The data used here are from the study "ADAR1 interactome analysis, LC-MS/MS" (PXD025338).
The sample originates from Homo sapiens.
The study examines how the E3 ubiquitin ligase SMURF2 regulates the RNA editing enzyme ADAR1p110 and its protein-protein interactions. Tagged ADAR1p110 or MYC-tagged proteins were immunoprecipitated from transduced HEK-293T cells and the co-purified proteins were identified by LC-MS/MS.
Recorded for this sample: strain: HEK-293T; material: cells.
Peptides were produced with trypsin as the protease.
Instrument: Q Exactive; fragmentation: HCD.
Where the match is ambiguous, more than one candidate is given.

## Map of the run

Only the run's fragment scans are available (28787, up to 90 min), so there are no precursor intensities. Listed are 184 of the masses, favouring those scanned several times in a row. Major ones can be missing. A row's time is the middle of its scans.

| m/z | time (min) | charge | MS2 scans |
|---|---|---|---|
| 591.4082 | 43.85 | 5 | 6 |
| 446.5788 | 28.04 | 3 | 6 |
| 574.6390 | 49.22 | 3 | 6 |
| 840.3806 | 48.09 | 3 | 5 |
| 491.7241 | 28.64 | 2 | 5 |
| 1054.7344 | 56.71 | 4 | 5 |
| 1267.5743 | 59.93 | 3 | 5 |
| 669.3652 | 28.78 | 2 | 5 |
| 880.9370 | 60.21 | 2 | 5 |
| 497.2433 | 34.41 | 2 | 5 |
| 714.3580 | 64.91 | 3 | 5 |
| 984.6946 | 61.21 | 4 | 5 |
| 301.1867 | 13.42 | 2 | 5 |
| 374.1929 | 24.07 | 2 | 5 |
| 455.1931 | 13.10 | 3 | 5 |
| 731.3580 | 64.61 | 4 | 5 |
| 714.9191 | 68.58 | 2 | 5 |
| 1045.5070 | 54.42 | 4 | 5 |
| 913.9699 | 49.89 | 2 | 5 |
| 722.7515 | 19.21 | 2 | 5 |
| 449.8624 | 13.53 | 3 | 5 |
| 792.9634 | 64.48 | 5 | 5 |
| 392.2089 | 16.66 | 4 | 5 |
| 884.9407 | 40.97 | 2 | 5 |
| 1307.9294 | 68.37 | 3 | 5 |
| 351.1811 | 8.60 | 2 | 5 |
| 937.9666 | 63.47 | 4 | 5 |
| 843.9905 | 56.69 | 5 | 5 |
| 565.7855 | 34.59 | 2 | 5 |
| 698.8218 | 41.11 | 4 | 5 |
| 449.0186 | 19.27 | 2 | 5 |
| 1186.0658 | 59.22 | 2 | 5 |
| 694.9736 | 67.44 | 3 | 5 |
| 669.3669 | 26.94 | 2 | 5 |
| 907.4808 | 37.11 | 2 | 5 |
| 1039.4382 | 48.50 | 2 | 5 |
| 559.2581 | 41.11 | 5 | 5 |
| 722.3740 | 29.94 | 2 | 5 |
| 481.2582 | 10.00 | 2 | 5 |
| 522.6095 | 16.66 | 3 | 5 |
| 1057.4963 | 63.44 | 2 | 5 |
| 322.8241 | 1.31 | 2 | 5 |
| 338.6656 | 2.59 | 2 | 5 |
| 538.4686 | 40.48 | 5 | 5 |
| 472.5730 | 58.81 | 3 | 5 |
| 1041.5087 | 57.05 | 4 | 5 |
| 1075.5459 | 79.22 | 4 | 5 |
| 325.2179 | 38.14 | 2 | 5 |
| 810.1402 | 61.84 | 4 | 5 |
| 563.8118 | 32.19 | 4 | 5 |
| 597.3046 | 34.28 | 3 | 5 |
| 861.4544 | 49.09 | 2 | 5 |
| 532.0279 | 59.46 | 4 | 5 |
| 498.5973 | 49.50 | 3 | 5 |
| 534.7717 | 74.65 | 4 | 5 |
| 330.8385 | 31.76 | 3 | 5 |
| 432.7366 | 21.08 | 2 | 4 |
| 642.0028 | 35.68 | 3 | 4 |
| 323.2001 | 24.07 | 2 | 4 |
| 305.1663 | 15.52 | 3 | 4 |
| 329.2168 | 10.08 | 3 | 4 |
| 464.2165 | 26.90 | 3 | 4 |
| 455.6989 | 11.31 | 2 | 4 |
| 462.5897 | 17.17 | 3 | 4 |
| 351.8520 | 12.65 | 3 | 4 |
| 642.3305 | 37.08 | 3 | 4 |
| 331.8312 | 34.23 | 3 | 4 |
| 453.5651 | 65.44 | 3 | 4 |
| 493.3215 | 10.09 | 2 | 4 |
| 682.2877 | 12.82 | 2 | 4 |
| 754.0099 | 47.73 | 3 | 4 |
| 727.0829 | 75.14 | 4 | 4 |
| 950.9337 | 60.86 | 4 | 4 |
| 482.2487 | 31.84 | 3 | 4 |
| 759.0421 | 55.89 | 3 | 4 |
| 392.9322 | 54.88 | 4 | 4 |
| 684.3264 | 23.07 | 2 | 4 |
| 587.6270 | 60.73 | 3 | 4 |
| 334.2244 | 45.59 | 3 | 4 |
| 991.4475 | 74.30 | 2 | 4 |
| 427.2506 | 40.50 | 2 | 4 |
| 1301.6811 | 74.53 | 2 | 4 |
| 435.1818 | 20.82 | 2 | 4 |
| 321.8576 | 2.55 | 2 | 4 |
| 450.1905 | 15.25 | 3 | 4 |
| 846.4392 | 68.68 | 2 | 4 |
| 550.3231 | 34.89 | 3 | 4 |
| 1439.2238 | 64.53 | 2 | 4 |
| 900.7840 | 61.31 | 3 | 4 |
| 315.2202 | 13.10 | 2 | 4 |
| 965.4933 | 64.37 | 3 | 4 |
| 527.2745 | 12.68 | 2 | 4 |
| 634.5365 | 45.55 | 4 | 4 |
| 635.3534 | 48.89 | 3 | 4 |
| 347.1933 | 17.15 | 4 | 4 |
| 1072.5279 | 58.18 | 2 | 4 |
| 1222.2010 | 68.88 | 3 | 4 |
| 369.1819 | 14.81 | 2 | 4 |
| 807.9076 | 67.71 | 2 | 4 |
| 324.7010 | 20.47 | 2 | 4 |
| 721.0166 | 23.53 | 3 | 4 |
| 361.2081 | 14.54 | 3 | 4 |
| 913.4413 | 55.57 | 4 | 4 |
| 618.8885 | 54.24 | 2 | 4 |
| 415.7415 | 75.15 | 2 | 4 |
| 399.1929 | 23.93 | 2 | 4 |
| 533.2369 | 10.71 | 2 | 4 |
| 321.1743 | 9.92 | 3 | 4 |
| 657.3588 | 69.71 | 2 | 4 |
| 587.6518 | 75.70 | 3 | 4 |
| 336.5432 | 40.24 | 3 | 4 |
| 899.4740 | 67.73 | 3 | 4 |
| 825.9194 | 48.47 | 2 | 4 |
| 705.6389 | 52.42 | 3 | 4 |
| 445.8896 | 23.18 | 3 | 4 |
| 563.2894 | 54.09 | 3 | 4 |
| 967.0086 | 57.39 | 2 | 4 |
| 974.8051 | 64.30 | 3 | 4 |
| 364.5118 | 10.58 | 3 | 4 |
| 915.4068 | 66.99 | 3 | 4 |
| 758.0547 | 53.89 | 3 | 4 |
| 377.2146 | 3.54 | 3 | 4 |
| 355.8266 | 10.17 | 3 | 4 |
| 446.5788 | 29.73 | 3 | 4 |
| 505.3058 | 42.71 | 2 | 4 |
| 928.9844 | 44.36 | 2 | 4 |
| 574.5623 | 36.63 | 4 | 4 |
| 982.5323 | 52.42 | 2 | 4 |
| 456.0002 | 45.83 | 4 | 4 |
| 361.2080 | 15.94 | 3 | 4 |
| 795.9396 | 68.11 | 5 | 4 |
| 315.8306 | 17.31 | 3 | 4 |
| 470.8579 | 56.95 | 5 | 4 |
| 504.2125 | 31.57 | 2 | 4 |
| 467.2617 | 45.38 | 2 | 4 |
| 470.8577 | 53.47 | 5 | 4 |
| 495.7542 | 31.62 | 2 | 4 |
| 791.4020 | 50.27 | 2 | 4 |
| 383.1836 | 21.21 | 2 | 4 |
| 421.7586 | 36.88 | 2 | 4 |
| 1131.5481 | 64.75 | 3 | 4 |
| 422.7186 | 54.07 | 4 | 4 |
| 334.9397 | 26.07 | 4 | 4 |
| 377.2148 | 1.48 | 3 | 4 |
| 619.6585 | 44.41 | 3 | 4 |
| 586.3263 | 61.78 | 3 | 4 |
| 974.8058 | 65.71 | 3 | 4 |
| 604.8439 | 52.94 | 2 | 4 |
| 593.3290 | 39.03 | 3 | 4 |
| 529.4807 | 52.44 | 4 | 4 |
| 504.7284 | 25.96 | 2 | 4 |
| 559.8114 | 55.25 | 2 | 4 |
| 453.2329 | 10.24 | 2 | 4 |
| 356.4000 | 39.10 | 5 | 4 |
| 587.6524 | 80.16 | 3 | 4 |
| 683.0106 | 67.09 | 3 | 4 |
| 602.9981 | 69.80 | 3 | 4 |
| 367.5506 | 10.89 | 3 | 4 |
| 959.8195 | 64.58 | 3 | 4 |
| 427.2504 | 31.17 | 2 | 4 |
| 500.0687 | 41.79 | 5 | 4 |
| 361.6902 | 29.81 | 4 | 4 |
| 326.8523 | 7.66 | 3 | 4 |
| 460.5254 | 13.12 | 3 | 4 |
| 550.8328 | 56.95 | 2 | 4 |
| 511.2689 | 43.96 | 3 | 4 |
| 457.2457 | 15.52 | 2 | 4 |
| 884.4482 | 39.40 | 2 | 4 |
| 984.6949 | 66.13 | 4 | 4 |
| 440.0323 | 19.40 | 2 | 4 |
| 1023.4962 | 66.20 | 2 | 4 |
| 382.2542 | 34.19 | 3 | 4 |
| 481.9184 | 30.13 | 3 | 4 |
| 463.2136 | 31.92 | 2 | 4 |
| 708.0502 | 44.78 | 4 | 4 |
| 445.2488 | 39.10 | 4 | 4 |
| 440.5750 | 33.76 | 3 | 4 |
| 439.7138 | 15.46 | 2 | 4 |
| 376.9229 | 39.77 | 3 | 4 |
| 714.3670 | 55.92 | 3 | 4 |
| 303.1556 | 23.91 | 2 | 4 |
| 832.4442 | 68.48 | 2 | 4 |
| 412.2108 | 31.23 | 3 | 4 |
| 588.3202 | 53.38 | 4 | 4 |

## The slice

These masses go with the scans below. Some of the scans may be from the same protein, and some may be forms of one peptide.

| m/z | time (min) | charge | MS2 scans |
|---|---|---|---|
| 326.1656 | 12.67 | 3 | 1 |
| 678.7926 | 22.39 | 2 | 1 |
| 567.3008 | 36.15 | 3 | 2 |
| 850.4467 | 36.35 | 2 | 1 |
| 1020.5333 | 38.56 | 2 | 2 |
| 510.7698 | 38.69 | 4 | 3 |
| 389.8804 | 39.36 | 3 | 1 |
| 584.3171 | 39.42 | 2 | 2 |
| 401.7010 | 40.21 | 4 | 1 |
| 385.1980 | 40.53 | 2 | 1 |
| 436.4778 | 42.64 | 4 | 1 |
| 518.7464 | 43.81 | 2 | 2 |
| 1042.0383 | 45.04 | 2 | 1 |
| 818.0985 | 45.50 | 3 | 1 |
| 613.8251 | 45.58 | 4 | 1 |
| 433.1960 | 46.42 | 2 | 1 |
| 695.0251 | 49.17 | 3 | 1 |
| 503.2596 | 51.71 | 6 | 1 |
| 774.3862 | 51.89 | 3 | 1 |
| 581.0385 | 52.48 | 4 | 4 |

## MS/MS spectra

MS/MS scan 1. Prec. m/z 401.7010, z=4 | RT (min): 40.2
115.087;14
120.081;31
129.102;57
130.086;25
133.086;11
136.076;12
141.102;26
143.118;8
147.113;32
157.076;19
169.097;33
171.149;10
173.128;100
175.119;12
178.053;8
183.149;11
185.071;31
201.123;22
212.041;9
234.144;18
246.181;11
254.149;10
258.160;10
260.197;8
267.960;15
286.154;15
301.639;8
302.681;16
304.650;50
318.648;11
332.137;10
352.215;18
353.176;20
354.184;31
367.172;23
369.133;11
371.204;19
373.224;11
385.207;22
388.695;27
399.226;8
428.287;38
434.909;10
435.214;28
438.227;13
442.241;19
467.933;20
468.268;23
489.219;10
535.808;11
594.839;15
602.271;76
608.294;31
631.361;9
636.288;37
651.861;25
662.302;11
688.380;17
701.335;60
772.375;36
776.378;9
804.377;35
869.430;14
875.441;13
Fragment matches: 147.113 is y1 +K, 234.144 is y2 +S, 371.204 is y3 +H, 442.241 is y4 +A, 602.271 is y5 +C(cam), 301.639 is y5^2, 701.335 is y6 +V, 772.375 is y7 +A, 869.430 is y8 +P, 435.214 is y8^2, 130.086 is y1-NH3, 608.294 is b11-H2O^2, 129.102 is a2, 369.133 is int. C(cam)AH, 489.219 is int. GGRW(diox), 636.288 is int. PAVC(cam)AH, 120.081 is imm F
Likeliest peptide: VGGRW(diox)FPAVC(cam)AHSK
Conf.: 0.80
Close rivals: n/a
Source protein: Double-stranded RNA-specific adenosine deaminase (ADAR, P55265), if the peptide is right

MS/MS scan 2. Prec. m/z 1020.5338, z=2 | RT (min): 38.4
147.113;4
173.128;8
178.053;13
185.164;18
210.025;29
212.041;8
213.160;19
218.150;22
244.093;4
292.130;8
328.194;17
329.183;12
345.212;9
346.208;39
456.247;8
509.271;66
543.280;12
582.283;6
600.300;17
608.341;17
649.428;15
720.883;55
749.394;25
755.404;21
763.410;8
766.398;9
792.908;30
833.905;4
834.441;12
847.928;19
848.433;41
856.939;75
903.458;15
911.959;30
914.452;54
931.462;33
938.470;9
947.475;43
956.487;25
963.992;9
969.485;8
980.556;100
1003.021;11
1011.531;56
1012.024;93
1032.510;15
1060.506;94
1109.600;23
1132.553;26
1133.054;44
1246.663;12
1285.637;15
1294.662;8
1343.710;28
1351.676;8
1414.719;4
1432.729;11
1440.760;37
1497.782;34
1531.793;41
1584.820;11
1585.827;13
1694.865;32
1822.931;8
Fragment matches: 147.113 is y1 +K, 218.150 is y2 +A, 346.208 is y3 +Q, 509.271 is y4 +Y, 608.341 is y5 +V, 755.404 is y6 +F, 980.556 is y8 +PK, 1109.600 is y9 +E, 1246.663 is y10 +H, 1343.710 is y11 +P, 1440.760 is y12 +P, 720.883 is y12^2, 1497.782 is y13 +G, 749.394 is y13^2, 1584.820 is y14 +S, 792.908 is y14^2, 856.939 is y15^2 +Q, 914.452 is y16^2 +D, 963.992 is y17^2 +V, 213.160 is b2 +LV, 456.247 is b4 +DQ, 543.280 is b5 +S, 600.300 is b6 +G, 931.462 is b9 +PPH, 1060.506 is b10 +E, 1285.637 is b12 +PK, 1432.729 is b13 +F, 1531.793 is b14 +V, 766.398 is b14^2, 1694.865 is b15 +Y, 847.928 is b15^2, 1822.931 is b16 +Q, 911.959 is b16^2, 947.475 is b17^2 +A, 329.183 is y3-NH3, 848.433 is y15-NH3^2, 582.283 is b6-H2O, 1414.719 is b13-H2O, 938.470 is b17-H2O^2, 185.164 is a2, 1032.510 is a10, 1011.531 is parent-H2O^2, 1012.024 is parent-NH3^2, 244.093 is int. DQ, 292.130 is int. YQ, 763.410 is int. PKFVYQ, 1585.827 is y14 13C
Likeliest peptide: LVDQSGPPHEPKFVYQAK
Conf.: 0.99
Close rivals: n/a
Source protein: Double-stranded RNA-specific adenosine deaminase (ADAR, P55265)

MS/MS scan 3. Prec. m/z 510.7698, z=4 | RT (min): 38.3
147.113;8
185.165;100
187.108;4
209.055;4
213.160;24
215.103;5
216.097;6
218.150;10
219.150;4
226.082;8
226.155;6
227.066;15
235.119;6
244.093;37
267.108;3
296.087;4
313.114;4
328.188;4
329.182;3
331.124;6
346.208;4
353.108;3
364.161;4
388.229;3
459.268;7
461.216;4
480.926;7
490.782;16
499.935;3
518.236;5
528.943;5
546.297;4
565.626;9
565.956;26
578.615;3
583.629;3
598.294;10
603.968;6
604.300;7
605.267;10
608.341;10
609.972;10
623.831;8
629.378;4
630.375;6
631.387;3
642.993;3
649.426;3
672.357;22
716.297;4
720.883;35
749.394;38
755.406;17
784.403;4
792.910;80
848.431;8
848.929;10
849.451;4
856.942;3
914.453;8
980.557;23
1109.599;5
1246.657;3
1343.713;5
The same neutral mass as scan 2, in a different charge state and at about the same time. The peaks in common include that scan's y9, y10, y11, y12^2, y13^2, y14^2, y15^2 and y16^2.
Fragment matches: 147.113 is y1 +K, 218.150 is y2 +A, 346.208 is y3 +Q, 608.341 is y5 +VY, 755.406 is y6 +F, 980.557 is y8 +PK, 490.782 is y8^2, 1109.599 is y9 +E, 1246.657 is y10 +H, 623.831 is y10^2, 1343.713 is y11 +P, 672.357 is y11^2, 720.883 is y12^2 +P, 480.926 is y12^3, 749.394 is y13^2 +G, 499.935 is y13^3, 792.910 is y14^2 +S, 528.943 is y14^3, 856.942 is y15^2 +Q, 914.453 is y16^2 +D, 609.972 is y16^3, 642.993 is y17^3 +V, 213.160 is b2 +LV, 328.188 is b3 +D, 565.626 is b15^3, 329.182 is y3-NH3, 546.297 is y9-H2O^2, 784.403 is y14-NH3^2, 848.431 is y15-NH3^2, 185.165 is a2, 187.108 is int. VD-CO, 215.103 is int. VD, 216.097 is int. QS, 226.155 is int. PK, 235.119 is int. PH, 244.093 is int. DQ, 267.108 is int. HE, 313.114 is int. DQS-H2O, 331.124 is int. DQS, 364.161 is int. PHE, 461.216 is int. PPHE, 848.929 is y15-NH3^2 13C
Likeliest peptide: LVDQSGPPHEPKFVYQAK
Conf.: 0.99
Close rivals: n/a
Source protein: Double-stranded RNA-specific adenosine deaminase (ADAR, P55265)

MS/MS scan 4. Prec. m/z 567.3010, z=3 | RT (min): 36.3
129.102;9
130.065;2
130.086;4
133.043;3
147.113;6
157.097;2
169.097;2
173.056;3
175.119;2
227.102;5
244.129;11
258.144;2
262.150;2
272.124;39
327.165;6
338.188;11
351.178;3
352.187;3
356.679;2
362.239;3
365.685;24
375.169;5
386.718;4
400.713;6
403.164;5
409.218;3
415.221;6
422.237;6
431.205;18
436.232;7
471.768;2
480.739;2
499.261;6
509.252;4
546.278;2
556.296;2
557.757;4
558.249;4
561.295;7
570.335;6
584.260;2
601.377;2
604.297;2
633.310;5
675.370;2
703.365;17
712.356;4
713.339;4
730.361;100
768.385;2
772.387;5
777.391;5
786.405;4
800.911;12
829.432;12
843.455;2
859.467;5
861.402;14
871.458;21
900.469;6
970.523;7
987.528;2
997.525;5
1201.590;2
Fragment matches: 147.113 is y1 +K, 362.239 is y3 +SK, 570.335 is y5 +AH, 730.361 is y6 +C(cam), 365.685 is y6^2, 829.432 is y7 +V, 415.221 is y7^2, 900.469 is y8 +A, 997.525 is y9 +P, 499.261 is y9^2, 800.911 is y14^2, 157.097 is b2 +VG, 556.296 is b5 +GRW, 703.365 is b6 +F, 352.187 is b6^2, 400.713 is b7^2 +P, 871.458 is b8 +A, 436.232 is b8^2, 970.523 is b9 +V, 1201.590 is b11 +C(cam)A, 713.339 is b13^2 +HS, 777.391 is b14^2 +K, 130.086 is y1-NH3, 712.356 is y6-H2O, 356.679 is y6-H2O^2, 768.385 is b14-H2O^2, 129.102 is a2, 675.370 is a6, 843.455 is a8, 561.295 is parent-H2O^3, 169.097 is int. PA, 431.205 is int. WFP, 133.043 is imm C(cam)
Likeliest peptide: VGGRWFPAVC(cam)AHSKK
Conf.: 0.99
Close rivals: n/a
Source protein: Double-stranded RNA-specific adenosine deaminase (ADAR, P55265)

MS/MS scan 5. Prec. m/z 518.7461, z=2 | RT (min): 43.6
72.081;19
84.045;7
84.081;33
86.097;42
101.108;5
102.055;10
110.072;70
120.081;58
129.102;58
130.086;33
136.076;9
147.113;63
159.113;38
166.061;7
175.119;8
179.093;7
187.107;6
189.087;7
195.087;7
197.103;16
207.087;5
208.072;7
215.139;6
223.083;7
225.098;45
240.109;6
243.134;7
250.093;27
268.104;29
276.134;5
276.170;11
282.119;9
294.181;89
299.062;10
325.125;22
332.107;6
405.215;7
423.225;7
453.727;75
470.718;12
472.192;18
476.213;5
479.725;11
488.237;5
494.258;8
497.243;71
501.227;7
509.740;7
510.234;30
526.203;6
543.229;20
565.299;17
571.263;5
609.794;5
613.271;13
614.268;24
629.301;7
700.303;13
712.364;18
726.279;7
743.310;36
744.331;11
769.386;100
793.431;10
Fragment matches: 147.113 is y1 +K, 294.181 is y2 +F, 423.225 is y3 +E, 494.258 is y4 +A, 565.299 is y5 +A, 712.364 is y6 +F, 769.386 is y7 +G, 453.727 is y8^2 +H, 268.104 is b2 +(carb)-SH, 325.125 is b3 +G, 472.192 is b4 +F, 543.229 is b5 +A, 614.268 is b6 +A, 743.310 is b7 +E, 129.102 is y1-H2O, 130.086 is y1-NH3, 276.170 is y2-H2O, 405.215 is y3-H2O, 250.093 is b2-H2O, 240.109 is a2, 509.740 is parent-H2O^2, 510.234 is parent-NH3^2, 195.087 is int. HG, 276.134 is int. GFA, 84.045 is imm E-H2O, 84.081 is imm K-NH3, 101.108 is imm K, 102.055 is imm E, 110.072 is imm H, 120.081 is imm F
Likeliest peptide: (carb)-SHGFAAEFK
Conf.: 0.90
Close rivals: n/a
Source protein: Double-stranded RNA-specific adenosine deaminase (ADAR, P55265)

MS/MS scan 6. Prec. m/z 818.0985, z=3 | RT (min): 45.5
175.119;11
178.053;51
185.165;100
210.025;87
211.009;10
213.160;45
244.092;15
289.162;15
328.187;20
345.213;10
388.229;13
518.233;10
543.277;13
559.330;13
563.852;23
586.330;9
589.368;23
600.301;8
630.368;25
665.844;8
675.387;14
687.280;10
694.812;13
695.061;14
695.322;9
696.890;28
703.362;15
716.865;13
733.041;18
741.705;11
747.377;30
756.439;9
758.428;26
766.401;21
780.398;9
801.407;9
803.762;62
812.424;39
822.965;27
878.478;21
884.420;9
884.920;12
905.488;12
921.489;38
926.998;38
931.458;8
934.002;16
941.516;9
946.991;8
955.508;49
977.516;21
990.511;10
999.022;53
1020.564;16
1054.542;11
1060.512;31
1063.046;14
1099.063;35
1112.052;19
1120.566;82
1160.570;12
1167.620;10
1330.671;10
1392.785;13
Compared with scan 2, the neutral mass is about 412.22 Da heavier. Shared peaks include that scan's b2, b5, b6, b9, b10 and b14^2. Moved by the same mass: that scan's y1 to 559.330 (y5 here), y2 to 630.368 (y6 here), y3 to 758.428 (y7 here), y4 to 921.489 (y8 here), y5 to 1020.564 (y9 here).
Fragment matches: 175.119 is y1 +R, 289.162 is y3 +GG, 388.229 is y4 +V, 559.330 is y5 +K(carb), 630.368 is y6 +A, 758.428 is y7 +Q, 921.489 is y8 +Y, 1020.564 is y9 +V, 1167.620 is y10 +F, 1392.785 is y12 +PK, 696.890 is y12^2, 878.478 is y15^2 +PHE, 926.998 is y16^2 +P, 955.508 is y17^2 +G, 999.022 is y18^2 +S, 1063.046 is y19^2 +Q, 1120.566 is y20^2 +D, 747.377 is y20^3, 780.398 is y21^3 +V, 213.160 is b2 +LV, 328.187 is b3 +D, 543.277 is b5 +QS, 600.301 is b6 +G, 931.458 is b9 +PPH, 1060.512 is b10 +E, 716.865 is b13^2 +PKF, 766.401 is b14^2 +V, 946.991 is y17-NH3^2, 990.511 is y18-NH3^2, 1054.542 is y19-NH3^2, 1112.052 is y20-NH3^2, 185.165 is a2, 812.424 is parent-NH3^3, 244.092 is int. DQ
Likeliest peptide: LVDQSGPPHEPKFVYQAK(carb)VGGR
Conf.: 0.90
Close rivals: n/a
Source protein: Double-stranded RNA-specific adenosine deaminase (ADAR, P55265)

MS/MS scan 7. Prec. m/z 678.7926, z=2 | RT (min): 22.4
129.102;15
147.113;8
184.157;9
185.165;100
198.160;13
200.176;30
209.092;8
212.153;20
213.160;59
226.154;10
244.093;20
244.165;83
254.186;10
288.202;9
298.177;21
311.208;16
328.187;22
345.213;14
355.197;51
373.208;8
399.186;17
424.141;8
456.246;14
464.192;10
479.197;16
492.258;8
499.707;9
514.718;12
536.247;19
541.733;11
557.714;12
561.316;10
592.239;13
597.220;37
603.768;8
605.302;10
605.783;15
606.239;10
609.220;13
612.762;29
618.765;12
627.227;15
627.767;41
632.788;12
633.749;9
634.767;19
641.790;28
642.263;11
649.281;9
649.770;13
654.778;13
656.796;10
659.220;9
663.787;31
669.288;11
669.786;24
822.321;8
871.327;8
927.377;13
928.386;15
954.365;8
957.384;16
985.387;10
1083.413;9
Fragment matches: none
Likeliest peptide: no reliable match

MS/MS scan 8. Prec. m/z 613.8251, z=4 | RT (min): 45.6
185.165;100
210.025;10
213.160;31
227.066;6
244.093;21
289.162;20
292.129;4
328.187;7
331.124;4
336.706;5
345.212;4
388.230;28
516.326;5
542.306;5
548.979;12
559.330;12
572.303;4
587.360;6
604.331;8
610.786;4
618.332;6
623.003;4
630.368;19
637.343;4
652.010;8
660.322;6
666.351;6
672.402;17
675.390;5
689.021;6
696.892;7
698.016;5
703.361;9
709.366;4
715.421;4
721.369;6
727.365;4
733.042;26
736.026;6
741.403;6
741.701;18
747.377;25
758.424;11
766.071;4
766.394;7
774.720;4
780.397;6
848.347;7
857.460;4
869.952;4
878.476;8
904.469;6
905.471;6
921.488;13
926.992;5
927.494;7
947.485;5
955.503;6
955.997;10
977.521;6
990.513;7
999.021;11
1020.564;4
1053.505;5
Same neutral mass as scan 6, in a different charge state and at about the same time. Recurring here: scan 6's y9, y12^2, y15^2, y16^2, y17^2, y18^2, y20^3 and y21^3.
Fragment matches: 289.162 is y3 +GGR, 388.230 is y4 +V, 559.330 is y5 +K(carb), 630.368 is y6 +A, 758.424 is y7 +Q, 921.488 is y8 +Y, 1020.564 is y9 +V, 696.892 is y12^2 +PKF, 878.476 is y15^2 +PHE, 926.992 is y16^2 +P, 618.332 is y16^3, 955.503 is y17^2 +G, 637.343 is y17^3, 999.021 is y18^2 +S, 666.351 is y18^3, 747.377 is y20^3 +DQ, 780.397 is y21^3 +V, 213.160 is b2 +LV, 328.187 is b3 +D, 766.394 is b14^2, 947.485 is b17^2 +YQA, 689.021 is b18^3 +K(carb), 542.306 is y5-NH3, 741.403 is y7-NH3, 904.469 is y8-NH3, 869.952 is y15-NH3^2, 990.513 is y18-NH3^2, 185.165 is a2, 244.093 is int. DQ, 292.129 is int. YQ, 331.124 is int. DQS, 905.471 is y8-NH3 13C, 927.494 is y16^2 13C, 955.997 is y17^2 13C
Likeliest peptide: LVDQSGPPHEPKFVYQAK(carb)VGGR
Conf.: 0.90
Close rivals: n/a
Source protein: Double-stranded RNA-specific adenosine deaminase (ADAR, P55265)

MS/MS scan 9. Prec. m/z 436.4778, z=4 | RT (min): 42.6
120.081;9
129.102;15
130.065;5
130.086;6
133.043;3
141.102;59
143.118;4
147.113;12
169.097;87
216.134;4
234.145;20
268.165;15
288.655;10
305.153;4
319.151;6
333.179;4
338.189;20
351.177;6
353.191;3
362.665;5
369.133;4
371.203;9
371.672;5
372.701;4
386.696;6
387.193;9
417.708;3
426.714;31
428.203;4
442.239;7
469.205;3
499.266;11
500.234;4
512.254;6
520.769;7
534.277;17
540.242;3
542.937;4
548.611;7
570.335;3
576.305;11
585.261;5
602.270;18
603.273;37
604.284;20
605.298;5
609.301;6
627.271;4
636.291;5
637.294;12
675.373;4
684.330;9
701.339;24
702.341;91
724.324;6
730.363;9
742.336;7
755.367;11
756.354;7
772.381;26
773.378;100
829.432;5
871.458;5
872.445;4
Fragment matches: 147.113 is y1 +K, 773.378 is y6, 387.193 is y6^2, 872.445 is y7 +V, 520.769 is y9^2 +PA, 548.611 is y14^3, 871.458 is b8, 130.086 is y1-NH3, 755.367 is y6-H2O, 756.354 is y6-NH3, 512.254 is y9-NH3^2, 353.191 is b4-NH3, 129.102 is a2, 268.165 is int. PAV, 369.133 is int. C(cam)AH, 636.291 is int. PAVC(cam)AH, 120.081 is imm F, 133.043 is imm C(cam)
Likeliest peptide: VGGRWFPAVC(cam)AHSK(carb)K
Conf.: 0.35
Close rivals: n/a
Source protein: Double-stranded RNA-specific adenosine deaminase (ADAR, P55265), if the peptide is right

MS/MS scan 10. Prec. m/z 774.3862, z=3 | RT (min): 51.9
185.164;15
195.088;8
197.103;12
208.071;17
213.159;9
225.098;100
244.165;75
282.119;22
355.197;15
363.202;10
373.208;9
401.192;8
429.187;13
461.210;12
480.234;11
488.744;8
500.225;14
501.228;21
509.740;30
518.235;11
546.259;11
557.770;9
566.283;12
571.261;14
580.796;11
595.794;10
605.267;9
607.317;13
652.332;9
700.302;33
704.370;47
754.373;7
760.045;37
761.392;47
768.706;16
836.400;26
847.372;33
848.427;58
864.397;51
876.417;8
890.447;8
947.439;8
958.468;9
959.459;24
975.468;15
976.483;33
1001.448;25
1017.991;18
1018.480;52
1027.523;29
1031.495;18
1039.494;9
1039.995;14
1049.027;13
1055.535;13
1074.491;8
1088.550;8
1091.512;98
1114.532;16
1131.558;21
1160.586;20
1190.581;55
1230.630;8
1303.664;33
Fragment matches: 244.165 is y2 +PK, 373.208 is y3 +E, 607.317 is y5 +PH, 704.370 is y6 +P, 761.392 is y7 +G, 848.427 is y8 +S, 976.483 is y9 +Q, 488.744 is y9^2, 1091.512 is y10 +D, 546.259 is y10^2, 1190.581 is y11 +V, 595.794 is y11^2, 1303.664 is y12 +L, 652.332 is y12^2, 1049.027 is y19^2, 225.098 is b2 +SH, 282.119 is b3 +G, 429.187 is b4 +F, 500.225 is b5 +A, 571.261 is b6 +A, 700.302 is b7 +E, 847.372 is b8 +F, 1018.480 is b9 +K(carb), 509.740 is b9^2, 1131.558 is b10 +L, 566.283 is b10^2, 1230.630 is b11 +V, 1039.494 is b19^2, 355.197 is y3-H2O, 958.468 is y9-H2O, 959.459 is y9-NH3, 480.234 is y9-NH3^2, 1074.491 is y10-NH3, 1001.448 is b9-NH3, 501.228 is b9-NH3^2, 1114.532 is b10-NH3, 557.770 is b10-NH3^2, 197.103 is a2, 401.192 is a4, 768.706 is parent-NH3^3, 185.164 is int. LV-CO, 195.088 is int. HG, 213.159 is int. LV, 1039.995 is b19^2 13C
Likeliest peptide: SHGFAAEFK(carb)LVDQSGPPHEPK
Conf.: 0.90
Close rivals: n/a
Source protein: Double-stranded RNA-specific adenosine deaminase (ADAR, P55265)

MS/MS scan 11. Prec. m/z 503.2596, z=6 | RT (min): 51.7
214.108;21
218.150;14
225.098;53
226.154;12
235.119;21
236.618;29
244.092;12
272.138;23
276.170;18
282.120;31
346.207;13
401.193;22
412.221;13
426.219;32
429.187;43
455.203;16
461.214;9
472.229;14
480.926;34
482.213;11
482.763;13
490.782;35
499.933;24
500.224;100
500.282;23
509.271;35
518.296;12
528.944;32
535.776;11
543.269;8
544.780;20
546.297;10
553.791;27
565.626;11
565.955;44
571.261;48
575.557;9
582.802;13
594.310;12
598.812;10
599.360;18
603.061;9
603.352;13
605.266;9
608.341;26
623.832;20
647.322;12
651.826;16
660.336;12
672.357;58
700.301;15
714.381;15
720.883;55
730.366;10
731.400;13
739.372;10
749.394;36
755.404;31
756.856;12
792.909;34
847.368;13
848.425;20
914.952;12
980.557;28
Against scan 2, this peptide measures about 974.46 Da heavier. The peaks in common include scan 2's y3, y4, y5, y6, y8, y12^2, y13^2 and y14^2.
Fragment matches: 218.150 is y2 +AK, 346.207 is y3 +Q, 509.271 is y4 +Y, 608.341 is y5 +V, 755.404 is y6 +F, 980.557 is y8 +PK, 490.782 is y8^2, 623.832 is y10^2 +HE, 672.357 is y11^2 +P, 720.883 is y12^2 +P, 480.926 is y12^3, 749.394 is y13^2 +G, 499.933 is y13^3, 792.909 is y14^2 +S, 528.944 is y14^3, 225.098 is b2 +SH, 282.120 is b3 +G, 429.187 is b4 +F, 500.224 is b5 +A, 571.261 is b6 +A, 700.301 is b7 +E, 847.368 is b8 +F, 544.780 is b10^2 +KL, 594.310 is b11^2 +V, 651.826 is b12^2 +D, 546.297 is y9-H2O^2, 848.425 is y15-NH3^2, 482.213 is b5-H2O, 535.776 is b10-H2O^2, 401.193 is a4, 472.229 is a5, 543.269 is a6, 226.154 is int. PK, 235.119 is int. PH, 244.092 is int. DQ, 276.170 is int. FK, 461.214 is int. PPHE, 518.296 is int. EFKL
Likeliest peptide: SHGFAAEFKLVDQSGPPHEPKFVYQAK
Conf.: 0.99
Close rivals: n/a
Source protein: Double-stranded RNA-specific adenosine deaminase (ADAR, P55265)

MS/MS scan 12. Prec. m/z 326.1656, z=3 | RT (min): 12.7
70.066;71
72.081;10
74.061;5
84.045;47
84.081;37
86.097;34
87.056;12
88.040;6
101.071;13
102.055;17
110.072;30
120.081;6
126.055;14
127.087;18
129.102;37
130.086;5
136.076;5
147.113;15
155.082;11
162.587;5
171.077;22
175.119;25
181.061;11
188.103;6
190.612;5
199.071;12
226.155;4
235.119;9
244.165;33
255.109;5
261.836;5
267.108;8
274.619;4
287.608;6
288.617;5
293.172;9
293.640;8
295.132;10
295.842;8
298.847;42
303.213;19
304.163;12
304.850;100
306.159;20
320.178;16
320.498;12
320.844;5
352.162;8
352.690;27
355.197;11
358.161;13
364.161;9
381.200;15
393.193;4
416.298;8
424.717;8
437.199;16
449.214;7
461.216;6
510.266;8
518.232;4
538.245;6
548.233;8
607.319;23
Fragment matches: 147.113 is y1 +K, 74.061 is y1^2, 244.165 is y2 +P, 510.266 is y4 +HE, 607.319 is y5 +P, 304.163 is y5^2, 352.690 is y6^2 +P, 381.200 is y7^2 +G, 424.717 is y8^2 +S, 129.102 is y1-H2O, 130.086 is y1-NH3, 226.155 is y2-H2O, 355.197 is y3-H2O, 199.071 is b2-NH3, 255.109 is b3-H2O, 352.162 is b4-H2O, 449.214 is b5-H2O, 293.640 is b6-H2O^2, 358.161 is b7-H2O^2, 101.071 is a1, 188.103 is a2, 364.161 is int. PHE, 461.216 is int. PPHE, 70.066 is imm P, 84.045 is imm E-H2O, 84.081 is imm K-NH3, 102.055 is imm E, 110.072 is imm H
Likeliest peptide: QSGPPHEPK
Conf.: 0.99
Close rivals: n/a
Source protein: Double-stranded RNA-specific adenosine deaminase (ADAR, P55265)

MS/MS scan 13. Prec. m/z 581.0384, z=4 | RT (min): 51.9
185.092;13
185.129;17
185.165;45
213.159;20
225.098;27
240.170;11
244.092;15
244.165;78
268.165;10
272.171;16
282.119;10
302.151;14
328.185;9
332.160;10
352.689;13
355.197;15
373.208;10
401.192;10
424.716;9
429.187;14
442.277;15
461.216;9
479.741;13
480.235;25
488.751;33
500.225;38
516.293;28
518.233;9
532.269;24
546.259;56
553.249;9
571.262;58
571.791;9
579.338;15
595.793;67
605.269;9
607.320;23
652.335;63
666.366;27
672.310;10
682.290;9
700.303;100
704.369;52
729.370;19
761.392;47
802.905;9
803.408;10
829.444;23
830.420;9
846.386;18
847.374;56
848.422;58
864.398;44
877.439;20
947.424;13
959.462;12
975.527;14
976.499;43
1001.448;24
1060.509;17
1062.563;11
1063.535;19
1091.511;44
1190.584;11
Same neutral mass as scan 10, at another charge and at about the same time. Shared peaks include that scan's y6, y7, y8, y10, y10^2, y11, y11^2 and y12^2.
Fragment matches: 244.165 is y2 +PK, 373.208 is y3 +E, 607.320 is y5 +PH, 704.369 is y6 +P, 352.689 is y6^2, 761.392 is y7 +G, 848.422 is y8 +S, 424.716 is y8^2, 1091.511 is y10 +DQ, 546.259 is y10^2, 1190.584 is y11 +V, 595.793 is y11^2, 652.335 is y12^2 +L, 225.098 is b2 +SH, 282.119 is b3 +G, 429.187 is b4 +F, 500.225 is b5 +A, 571.262 is b6 +A, 700.303 is b7 +E, 847.374 is b8 +F, 355.197 is y3-H2O, 830.420 is y8-H2O, 959.462 is y9-NH3, 479.741 is y9-H2O^2, 480.235 is y9-NH3^2, 729.370 is y13-NH3^2, 802.905 is y14-NH3^2, 553.249 is b6-H2O, 682.290 is b7-H2O, 1001.448 is b9-NH3, 401.192 is a4, 672.310 is a7, 185.165 is int. LV-CO, 213.159 is int. LV, 244.092 is int. DQ, 328.185 is int. LVD, 461.216 is int. PPHE, 803.408 is y14-NH3^2 13C
Likeliest peptide: SHGFAAEFK(carb)LVDQSGPPHEPK
Conf.: 0.90
Close rivals: n/a
Source protein: Double-stranded RNA-specific adenosine deaminase (ADAR, P55265)

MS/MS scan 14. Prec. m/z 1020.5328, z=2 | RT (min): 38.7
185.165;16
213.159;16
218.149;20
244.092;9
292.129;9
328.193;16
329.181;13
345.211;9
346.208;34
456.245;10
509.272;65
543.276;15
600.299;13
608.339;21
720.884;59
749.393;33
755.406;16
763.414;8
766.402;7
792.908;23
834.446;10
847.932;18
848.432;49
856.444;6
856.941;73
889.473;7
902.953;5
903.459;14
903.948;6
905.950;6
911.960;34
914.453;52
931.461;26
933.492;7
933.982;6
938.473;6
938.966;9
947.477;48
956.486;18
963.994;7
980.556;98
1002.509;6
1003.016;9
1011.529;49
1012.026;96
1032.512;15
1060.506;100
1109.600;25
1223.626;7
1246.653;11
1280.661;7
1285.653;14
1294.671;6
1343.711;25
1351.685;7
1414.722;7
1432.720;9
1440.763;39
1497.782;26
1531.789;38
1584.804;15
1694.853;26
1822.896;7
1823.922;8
The same neutral mass as scan 3, at another charge and at about the same time. Shared peaks include scan 3's y9, y10, y11, y12^2, y13^2, y14^2, y15^2 and y16^2.
Fragment matches: 218.149 is y2 +AK, 346.208 is y3 +Q, 509.272 is y4 +Y, 608.339 is y5 +V, 755.406 is y6 +F, 980.556 is y8 +PK, 1109.600 is y9 +E, 1246.653 is y10 +H, 1343.711 is y11 +P, 1440.763 is y12 +P, 720.884 is y12^2, 1497.782 is y13 +G, 749.393 is y13^2, 1584.804 is y14 +S, 792.908 is y14^2, 856.941 is y15^2 +Q, 914.453 is y16^2 +D, 963.994 is y17^2 +V, 213.159 is b2 +LV, 456.245 is b4 +DQ, 543.276 is b5 +S, 600.299 is b6 +G, 931.461 is b9 +PPH, 1060.506 is b10 +E, 1285.653 is b12 +PK, 1432.720 is b13 +F, 1531.789 is b14 +V, 766.402 is b14^2, 1694.853 is b15 +Y, 847.932 is b15^2, 1822.896 is b16 +Q, 911.960 is b16^2, 947.477 is b17^2 +A, 329.181 is y3-NH3, 848.432 is y15-NH3^2, 1414.722 is b13-H2O, 902.953 is b16-H2O^2, 938.473 is b17-H2O^2, 938.966 is b17-NH3^2, 185.165 is a2, 1032.512 is a10, 1011.529 is parent-H2O^2, 1012.026 is parent-NH3^2, 244.092 is int. DQ, 292.129 is int. YQ, 763.414 is int. PKFVYQ
Likeliest peptide: LVDQSGPPHEPKFVYQAK
Conf.: 0.99
Close rivals: n/a
Source protein: Double-stranded RNA-specific adenosine deaminase (ADAR, P55265)

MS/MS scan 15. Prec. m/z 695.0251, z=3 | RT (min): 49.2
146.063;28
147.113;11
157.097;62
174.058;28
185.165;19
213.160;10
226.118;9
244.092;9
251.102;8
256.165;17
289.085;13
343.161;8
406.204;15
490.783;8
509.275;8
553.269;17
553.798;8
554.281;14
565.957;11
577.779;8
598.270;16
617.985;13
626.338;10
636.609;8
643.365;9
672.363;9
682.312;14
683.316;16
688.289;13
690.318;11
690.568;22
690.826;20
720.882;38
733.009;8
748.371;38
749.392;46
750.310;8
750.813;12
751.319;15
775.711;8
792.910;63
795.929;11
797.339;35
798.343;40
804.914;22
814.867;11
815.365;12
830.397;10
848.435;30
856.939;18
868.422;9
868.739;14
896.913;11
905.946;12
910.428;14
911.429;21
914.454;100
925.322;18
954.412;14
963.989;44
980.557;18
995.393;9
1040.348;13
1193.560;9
Compared with scan 2, the neutral mass is about 43.00 Da heavier. Recurring here: scan 2's y4, y8, y12^2, y13^2, y14^2, y15^2, y16^2 and y17^2. Moved by the same mass: that scan's b2 to 256.165.
Fragment matches: 147.113 is y1 +K, 509.275 is y4 +YQA, 980.557 is y8, 490.783 is y8^2, 672.363 is y11^2 +PHE, 720.882 is y12^2 +P, 749.392 is y13^2 +G, 792.910 is y14^2 +S, 856.939 is y15^2 +Q, 914.454 is y16^2 +D, 963.989 is y17^2 +V, 157.097 is b1 +(carb)-L, 256.165 is b2 +V, 848.435 is y15-NH3^2, 905.946 is y16-NH3^2, 244.092 is int. DQ, 343.161 is int. VDQ
Likeliest peptide: (carb)-LVDQSGPPHEPKFVYQAK
Conf.: 0.75
Close rivals: n/a
Source protein: Double-stranded RNA-specific adenosine deaminase (ADAR, P55265), if the peptide is right

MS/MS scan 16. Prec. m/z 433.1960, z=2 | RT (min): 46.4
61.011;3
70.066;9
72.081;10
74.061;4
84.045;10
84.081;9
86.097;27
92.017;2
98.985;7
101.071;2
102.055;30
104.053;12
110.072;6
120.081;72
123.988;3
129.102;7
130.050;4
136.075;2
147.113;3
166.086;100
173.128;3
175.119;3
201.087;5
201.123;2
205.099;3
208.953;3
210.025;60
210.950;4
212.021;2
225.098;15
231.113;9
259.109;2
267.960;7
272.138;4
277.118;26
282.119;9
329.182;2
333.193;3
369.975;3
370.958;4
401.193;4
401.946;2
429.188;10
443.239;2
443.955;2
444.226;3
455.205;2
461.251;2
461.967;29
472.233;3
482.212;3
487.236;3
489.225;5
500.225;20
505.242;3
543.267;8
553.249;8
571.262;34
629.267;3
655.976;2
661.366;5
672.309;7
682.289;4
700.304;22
Relative to scan 11, the neutral mass is about 2149.14 Da lighter. Recurring here: scan 11's b2, b3, b4, b5, b6 and b7.
Fragment matches: 166.086 is y1 +F, 225.098 is b2 +SH, 282.119 is b3 +G, 429.188 is b4 +F, 500.225 is b5 +A, 571.262 is b6 +A, 700.304 is b7 +E, 277.118 is y2-H2O, 482.212 is b5-H2O, 553.249 is b6-H2O, 682.289 is b7-H2O, 401.193 is a4, 472.233 is a5, 543.267 is a6, 672.309 is a7, 201.087 is int. AE, 205.099 is int. GF, 84.045 is imm E-H2O, 102.055 is imm E, 110.072 is imm H, 120.081 is imm F
Likeliest peptide: SHGFAAEF
Conf.: 0.99
Close rivals: n/a
Source protein: Double-stranded RNA-specific adenosine deaminase (ADAR, P55265)

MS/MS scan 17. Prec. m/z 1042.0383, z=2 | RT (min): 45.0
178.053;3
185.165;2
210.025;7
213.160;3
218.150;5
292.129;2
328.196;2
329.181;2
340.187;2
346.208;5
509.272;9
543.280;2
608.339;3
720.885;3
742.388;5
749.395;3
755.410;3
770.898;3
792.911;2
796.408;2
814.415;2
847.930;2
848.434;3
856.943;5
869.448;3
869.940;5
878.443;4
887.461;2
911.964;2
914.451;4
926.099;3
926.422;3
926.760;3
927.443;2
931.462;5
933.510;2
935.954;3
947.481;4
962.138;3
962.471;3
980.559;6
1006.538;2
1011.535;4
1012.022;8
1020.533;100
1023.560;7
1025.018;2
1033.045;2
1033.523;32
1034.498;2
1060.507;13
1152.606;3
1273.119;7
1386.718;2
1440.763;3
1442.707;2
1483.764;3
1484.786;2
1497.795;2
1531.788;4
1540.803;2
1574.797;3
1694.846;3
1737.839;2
Against scan 2, the neutral mass is about 43.01 Da heavier. Shared peaks include that scan's b5, b9, b10, y2, y3, y4, y5 and y6. Shifted by that mass: that scan's b14 to 1574.797, y8 to 1023.560, y9 to 1152.606, y11 to 1386.718, y12 to 1483.764.
Fragment matches: 218.150 is y2 +AK, 346.208 is y3 +Q, 509.272 is y4 +Y, 608.339 is y5 +V, 755.410 is y6 +F, 1023.560 is y8 +PK(carb), 1152.606 is y9 +E, 1386.718 is y11 +PH, 1483.764 is y12 +P, 742.388 is y12^2, 1540.803 is y13 +G, 770.898 is y13^2, 814.415 is y14^2 +S, 878.443 is y15^2 +Q, 935.954 is y16^2 +D, 213.160 is b2 +LV, 543.280 is b5 +DQS, 931.462 is b9, 1060.507 is b10 +E, 1574.797 is b14, 328.196 is y3-H2O, 329.181 is y3-NH3, 1006.538 is y8-NH3, 927.443 is y16-NH3^2, 185.165 is a2, 1033.523 is parent-NH3^2, 292.129 is int. YQ
Likeliest peptide: LVDQSGPPHEPK(carb)FVYQAK
Conf.: 0.90
Close rivals: n/a
Source protein: Double-stranded RNA-specific adenosine deaminase (ADAR, P55265)

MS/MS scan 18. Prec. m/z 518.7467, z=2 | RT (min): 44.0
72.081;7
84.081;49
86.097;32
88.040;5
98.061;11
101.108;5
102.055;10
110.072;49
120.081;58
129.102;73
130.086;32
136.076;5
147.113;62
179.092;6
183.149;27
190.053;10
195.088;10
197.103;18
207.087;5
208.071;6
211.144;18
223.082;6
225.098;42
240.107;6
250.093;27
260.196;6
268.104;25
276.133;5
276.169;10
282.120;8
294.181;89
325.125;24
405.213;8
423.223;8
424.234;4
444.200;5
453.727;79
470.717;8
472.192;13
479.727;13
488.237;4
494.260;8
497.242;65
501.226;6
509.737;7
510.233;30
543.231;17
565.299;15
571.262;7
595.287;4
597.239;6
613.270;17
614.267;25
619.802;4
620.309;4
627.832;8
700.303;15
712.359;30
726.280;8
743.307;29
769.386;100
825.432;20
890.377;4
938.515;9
The same precursor as scan 5 and at about the same time. Shared peaks include that scan's y1, y2, y3, y4, y5, y6, y7 and y8^2.
Fragment matches: 147.113 is y1 +K, 294.181 is y2 +F, 423.223 is y3 +E, 494.260 is y4 +A, 565.299 is y5 +A, 712.359 is y6 +F, 769.386 is y7 +G, 453.727 is y8^2 +H, 268.104 is b2 +(carb)-SH, 325.125 is b3 +G, 472.192 is b4 +F, 543.231 is b5 +A, 614.267 is b6 +A, 743.307 is b7 +E, 890.377 is b8 +F, 129.102 is y1-H2O, 130.086 is y1-NH3, 276.169 is y2-H2O, 405.213 is y3-H2O, 250.093 is b2-H2O, 240.107 is a2, 444.200 is a4, 509.737 is parent-H2O^2, 510.233 is parent-NH3^2, 195.088 is int. HG, 276.133 is int. GFA, 84.081 is imm K-NH3, 101.108 is imm K, 102.055 is imm E, 110.072 is imm H, 120.081 is imm F
Likeliest peptide: (carb)-SHGFAAEFK
Conf.: 0.90
Close rivals: n/a
Source protein: Double-stranded RNA-specific adenosine deaminase (ADAR, P55265)

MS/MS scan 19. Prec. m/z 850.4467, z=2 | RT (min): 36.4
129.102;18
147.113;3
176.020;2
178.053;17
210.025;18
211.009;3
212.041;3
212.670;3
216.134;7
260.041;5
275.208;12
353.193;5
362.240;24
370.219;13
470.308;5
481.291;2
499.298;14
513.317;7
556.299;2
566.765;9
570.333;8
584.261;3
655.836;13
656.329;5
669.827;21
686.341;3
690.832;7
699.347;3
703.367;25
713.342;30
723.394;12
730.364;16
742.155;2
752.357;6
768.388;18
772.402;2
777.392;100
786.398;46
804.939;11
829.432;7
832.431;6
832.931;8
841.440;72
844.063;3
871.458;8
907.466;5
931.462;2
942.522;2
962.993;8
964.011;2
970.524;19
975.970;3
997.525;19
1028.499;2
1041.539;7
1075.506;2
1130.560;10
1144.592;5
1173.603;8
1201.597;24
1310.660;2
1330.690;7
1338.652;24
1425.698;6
The same neutral mass as scan 4, at another charge and at about the same time. Recurring here: that scan's b13^2, b14^2, y1, y3, y5, y6, y7 and y9.
Fragment matches: 147.113 is y1 +K, 275.208 is y2 +K, 362.240 is y3 +S, 499.298 is y4 +H, 570.333 is y5 +A, 730.364 is y6 +C(cam), 829.432 is y7 +V, 997.525 is y9 +PA, 1144.592 is y10 +F, 772.402 is y13^2 +GRW, 370.219 is b4, 556.299 is b5 +W, 703.367 is b6 +F, 871.458 is b8 +PA, 970.524 is b9 +V, 1130.560 is b10 +C(cam), 1201.597 is b11 +A, 1338.652 is b12 +H, 669.827 is b12^2, 713.342 is b13^2 +S, 777.392 is b14^2 +K, 481.291 is y4-H2O, 353.193 is b4-NH3, 686.341 is b6-NH3, 768.388 is b14-H2O^2, 129.102 is a2, 1173.603 is a11, 1310.660 is a12, 841.440 is parent-H2O^2, 216.134 is int. SK
Likeliest peptide: VGGRWFPAVC(cam)AHSKK
Conf.: 0.99
Close rivals: n/a
Source protein: Double-stranded RNA-specific adenosine deaminase (ADAR, P55265)

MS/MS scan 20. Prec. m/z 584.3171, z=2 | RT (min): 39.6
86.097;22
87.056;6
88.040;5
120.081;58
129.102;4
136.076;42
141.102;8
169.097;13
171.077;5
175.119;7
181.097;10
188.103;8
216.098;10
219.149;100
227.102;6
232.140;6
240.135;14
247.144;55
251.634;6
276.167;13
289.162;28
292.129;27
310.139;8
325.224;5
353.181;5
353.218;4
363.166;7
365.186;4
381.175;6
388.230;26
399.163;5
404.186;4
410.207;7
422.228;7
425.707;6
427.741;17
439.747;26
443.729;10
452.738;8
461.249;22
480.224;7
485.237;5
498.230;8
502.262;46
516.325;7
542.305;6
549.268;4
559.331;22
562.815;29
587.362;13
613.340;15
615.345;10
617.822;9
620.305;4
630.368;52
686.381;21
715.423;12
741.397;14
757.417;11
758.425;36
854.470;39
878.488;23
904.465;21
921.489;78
Relative to scan 8, this peptide measures about 1284.65 Da lighter. The peaks in common include scan 8's y3, y4, y5, y6, y7 and y8.
Fragment matches: 175.119 is y1 +R, 232.140 is y2 +G, 289.162 is y3 +G, 388.230 is y4 +V, 559.331 is y5 +K(carb), 630.368 is y6 +A, 758.425 is y7 +Q, 921.489 is y8 +Y, 461.249 is y8^2, 247.144 is b2 +FV, 410.207 is b3 +Y, 542.305 is y5-NH3, 613.340 is y6-NH3, 741.397 is y7-NH3, 904.465 is y8-NH3, 452.738 is y8-NH3^2, 219.149 is a2, 292.129 is int. YQ, 363.166 is int. YQA, 120.081 is imm F, 136.076 is imm Y
Likeliest peptide: FVYQAK(carb)VGGR
Conf.: 0.90
Close rivals: n/a
Source protein: Double-stranded RNA-specific adenosine deaminase (ADAR, P55265)

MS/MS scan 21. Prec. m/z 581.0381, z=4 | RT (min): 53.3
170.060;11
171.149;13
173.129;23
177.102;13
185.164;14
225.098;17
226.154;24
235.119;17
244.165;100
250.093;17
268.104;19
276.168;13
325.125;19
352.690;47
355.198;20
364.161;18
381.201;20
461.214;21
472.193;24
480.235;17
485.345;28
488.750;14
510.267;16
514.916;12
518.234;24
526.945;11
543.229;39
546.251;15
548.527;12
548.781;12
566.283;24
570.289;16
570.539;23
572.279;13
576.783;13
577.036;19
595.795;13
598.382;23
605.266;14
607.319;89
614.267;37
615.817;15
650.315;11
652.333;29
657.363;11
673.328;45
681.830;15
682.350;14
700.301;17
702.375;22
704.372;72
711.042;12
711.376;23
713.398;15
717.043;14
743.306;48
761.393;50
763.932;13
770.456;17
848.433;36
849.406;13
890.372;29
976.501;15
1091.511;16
Same precursor as scan 13. A modification may sit on another residue here, which would move the fragments between the two sites. The peaks in common include scan 13's y5, y6, y6^2, y7, y8, y10, y11^2 and y12^2.
Fragment matches: 244.165 is y2 +PK, 510.267 is y4 +HE, 607.319 is y5 +P, 704.372 is y6 +P, 352.690 is y6^2, 761.393 is y7 +G, 381.201 is y7^2, 848.433 is y8 +S, 488.750 is y9^2 +Q, 1091.511 is y10 +D, 595.795 is y11^2 +V, 652.333 is y12^2 +L, 526.945 is y14^3 +FK, 548.527 is y20^4, 268.104 is b2 +(carb)-SH, 325.125 is b3 +G, 472.193 is b4 +F, 543.229 is b5 +A, 614.267 is b6 +A, 743.306 is b7 +E, 890.372 is b8 +F, 566.283 is b10^2 +KL, 615.817 is b11^2 +V, 673.328 is b12^2 +D, 572.279 is b16^3, 650.315 is b18^3 +PH, 226.154 is y2-H2O, 355.198 is y3-H2O, 480.235 is y9-NH3^2, 250.093 is b2-H2O, 849.406 is b16-NH3^2, 576.783 is parent-NH3^4, 235.119 is int. PH, 276.168 is int. FK, 364.161 is int. PHE, 461.214 is int. PPHE, 548.781 is y20^4 13C, 577.036 is parent-NH3^4 13C
Likeliest peptide: (carb)-SHGFAAEFKLVDQSGPPHEPK
Conf.: 0.90
Close rivals: n/a
Source protein: Double-stranded RNA-specific adenosine deaminase (ADAR, P55265)

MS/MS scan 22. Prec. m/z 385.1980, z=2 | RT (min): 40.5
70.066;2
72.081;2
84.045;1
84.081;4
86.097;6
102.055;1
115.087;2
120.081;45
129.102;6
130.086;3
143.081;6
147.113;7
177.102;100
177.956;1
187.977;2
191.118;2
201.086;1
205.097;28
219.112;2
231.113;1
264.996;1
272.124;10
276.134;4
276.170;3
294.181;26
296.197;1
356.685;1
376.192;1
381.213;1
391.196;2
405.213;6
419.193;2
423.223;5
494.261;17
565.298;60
Against scan 5, the neutral mass is about 267.10 Da lighter. Recurring here: that scan's y1, y2, y3, y4 and y5. Moved by the same mass: scan 5's b4 to 205.097 (b2 here), b5 to 276.134 (b3 here).
Fragment matches: 147.113 is y1 +K, 294.181 is y2 +F, 423.223 is y3 +E, 494.261 is y4 +A, 565.298 is y5 +A, 356.685 is y6^2 +F, 205.097 is b2 +GF, 276.134 is b3 +A, 129.102 is y1-H2O, 130.086 is y1-NH3, 276.170 is y2-H2O, 405.213 is y3-H2O, 177.102 is a2, 376.192 is parent-H2O^2, 115.087 is int. AA-CO, 143.081 is int. AA, 191.118 is int. FA-CO, 201.086 is int. AE, 219.112 is int. FA, 272.124 is int. AAE, 419.193 is int. FAAE, 84.045 is imm E-H2O, 84.081 is imm K-NH3, 102.055 is imm E, 120.081 is imm F
Likeliest peptide: GFAAEFK
Conf.: 0.99
Close rivals: n/a
Source protein: Double-stranded RNA-specific adenosine deaminase (ADAR, P55265)

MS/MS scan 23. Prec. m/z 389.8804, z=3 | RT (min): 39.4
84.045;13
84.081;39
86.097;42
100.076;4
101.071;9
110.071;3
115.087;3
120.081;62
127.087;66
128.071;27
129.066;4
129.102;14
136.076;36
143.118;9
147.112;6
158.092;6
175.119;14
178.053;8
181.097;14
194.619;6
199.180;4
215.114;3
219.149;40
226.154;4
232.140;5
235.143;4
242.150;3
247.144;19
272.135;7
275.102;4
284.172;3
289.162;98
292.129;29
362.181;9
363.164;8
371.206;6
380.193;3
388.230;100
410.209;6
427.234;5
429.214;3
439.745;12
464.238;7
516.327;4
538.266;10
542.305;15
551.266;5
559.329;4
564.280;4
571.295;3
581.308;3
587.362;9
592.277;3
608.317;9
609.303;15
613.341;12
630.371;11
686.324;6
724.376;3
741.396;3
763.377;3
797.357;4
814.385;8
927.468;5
The same neutral mass as scan 20, in a different charge state and at about the same time. The peaks in common include scan 20's b2, b3, y1, y2, y3, y4, y5 and y6.
Fragment matches: 175.119 is y1 +R, 232.140 is y2 +G, 289.162 is y3 +G, 388.230 is y4 +V, 194.619 is y4^2, 559.329 is y5 +K(carb), 630.371 is y6 +A, 247.144 is b2 +FV, 410.209 is b3 +Y, 538.266 is b4 +Q, 609.303 is b5 +A, 158.092 is y1-NH3, 215.114 is y2-NH3, 272.135 is y3-NH3, 371.206 is y4-NH3, 542.305 is y5-NH3, 613.341 is y6-NH3, 741.396 is y7-NH3, 592.277 is b5-NH3, 763.377 is b6-NH3, 219.149 is a2, 581.308 is a5, 292.129 is int. YQ, 363.164 is int. YQA, 84.045 is imm Q-NH3, 101.071 is imm Q, 120.081 is imm F, 136.076 is imm Y
Likeliest peptide: FVYQAK(carb)VGGR
Conf.: 0.90
Close rivals: n/a
Source protein: Double-stranded RNA-specific adenosine deaminase (ADAR, P55265)

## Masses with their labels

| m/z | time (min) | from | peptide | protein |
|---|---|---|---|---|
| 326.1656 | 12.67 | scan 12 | QSGPPHEPK | ADAR |
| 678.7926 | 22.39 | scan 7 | not assigned | - |
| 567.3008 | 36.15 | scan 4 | VGGRWFPAVC(cam)AHSKK | ADAR |
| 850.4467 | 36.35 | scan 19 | VGGRWFPAVC(cam)AHSKK | ADAR |
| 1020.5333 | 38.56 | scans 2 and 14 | LVDQSGPPHEPKFVYQAK | ADAR |
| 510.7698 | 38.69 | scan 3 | LVDQSGPPHEPKFVYQAK | ADAR |
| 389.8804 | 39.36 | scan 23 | FVYQAK(carb)VGGR | ADAR |
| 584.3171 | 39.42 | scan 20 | FVYQAK(carb)VGGR | ADAR |
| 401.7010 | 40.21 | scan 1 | VGGRW(diox)FPAVC(cam)AHSK (uncertain) | ADAR, if the peptide is right |
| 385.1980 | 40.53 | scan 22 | GFAAEFK | ADAR |
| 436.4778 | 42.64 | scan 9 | VGGRWFPAVC(cam)AHSK(carb)K (only a guess) | ADAR, if the peptide is right |
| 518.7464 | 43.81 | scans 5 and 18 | (carb)-SHGFAAEFK | ADAR |
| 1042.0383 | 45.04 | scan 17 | LVDQSGPPHEPK(carb)FVYQAK | ADAR |
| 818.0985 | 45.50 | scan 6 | LVDQSGPPHEPKFVYQAK(carb)VGGR | ADAR |
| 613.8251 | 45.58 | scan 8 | LVDQSGPPHEPKFVYQAK(carb)VGGR | ADAR |
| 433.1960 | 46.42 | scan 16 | SHGFAAEF | ADAR |
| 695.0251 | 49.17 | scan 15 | (carb)-LVDQSGPPHEPKFVYQAK (uncertain) | ADAR, if the peptide is right |
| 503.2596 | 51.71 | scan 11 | SHGFAAEFKLVDQSGPPHEPKFVYQAK | ADAR |
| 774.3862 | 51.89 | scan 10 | SHGFAAEFK(carb)LVDQSGPPHEPK | ADAR |
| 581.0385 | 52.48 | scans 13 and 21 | SHGFAAEFK(carb)LVDQSGPPHEPK | ADAR |

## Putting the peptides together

- Scans 2, 3, 4, 5, 6, 8, 10, 11, 12, 13, 14, 16, 17, 18, 19, 20, 21, 22 and 23: 10 peptides of Double-stranded RNA-specific adenosine deaminase (ADAR, P55265). These scans cover residues 737-778 of its 1226 residues. Scans 1, 9 and 15 may belong here too.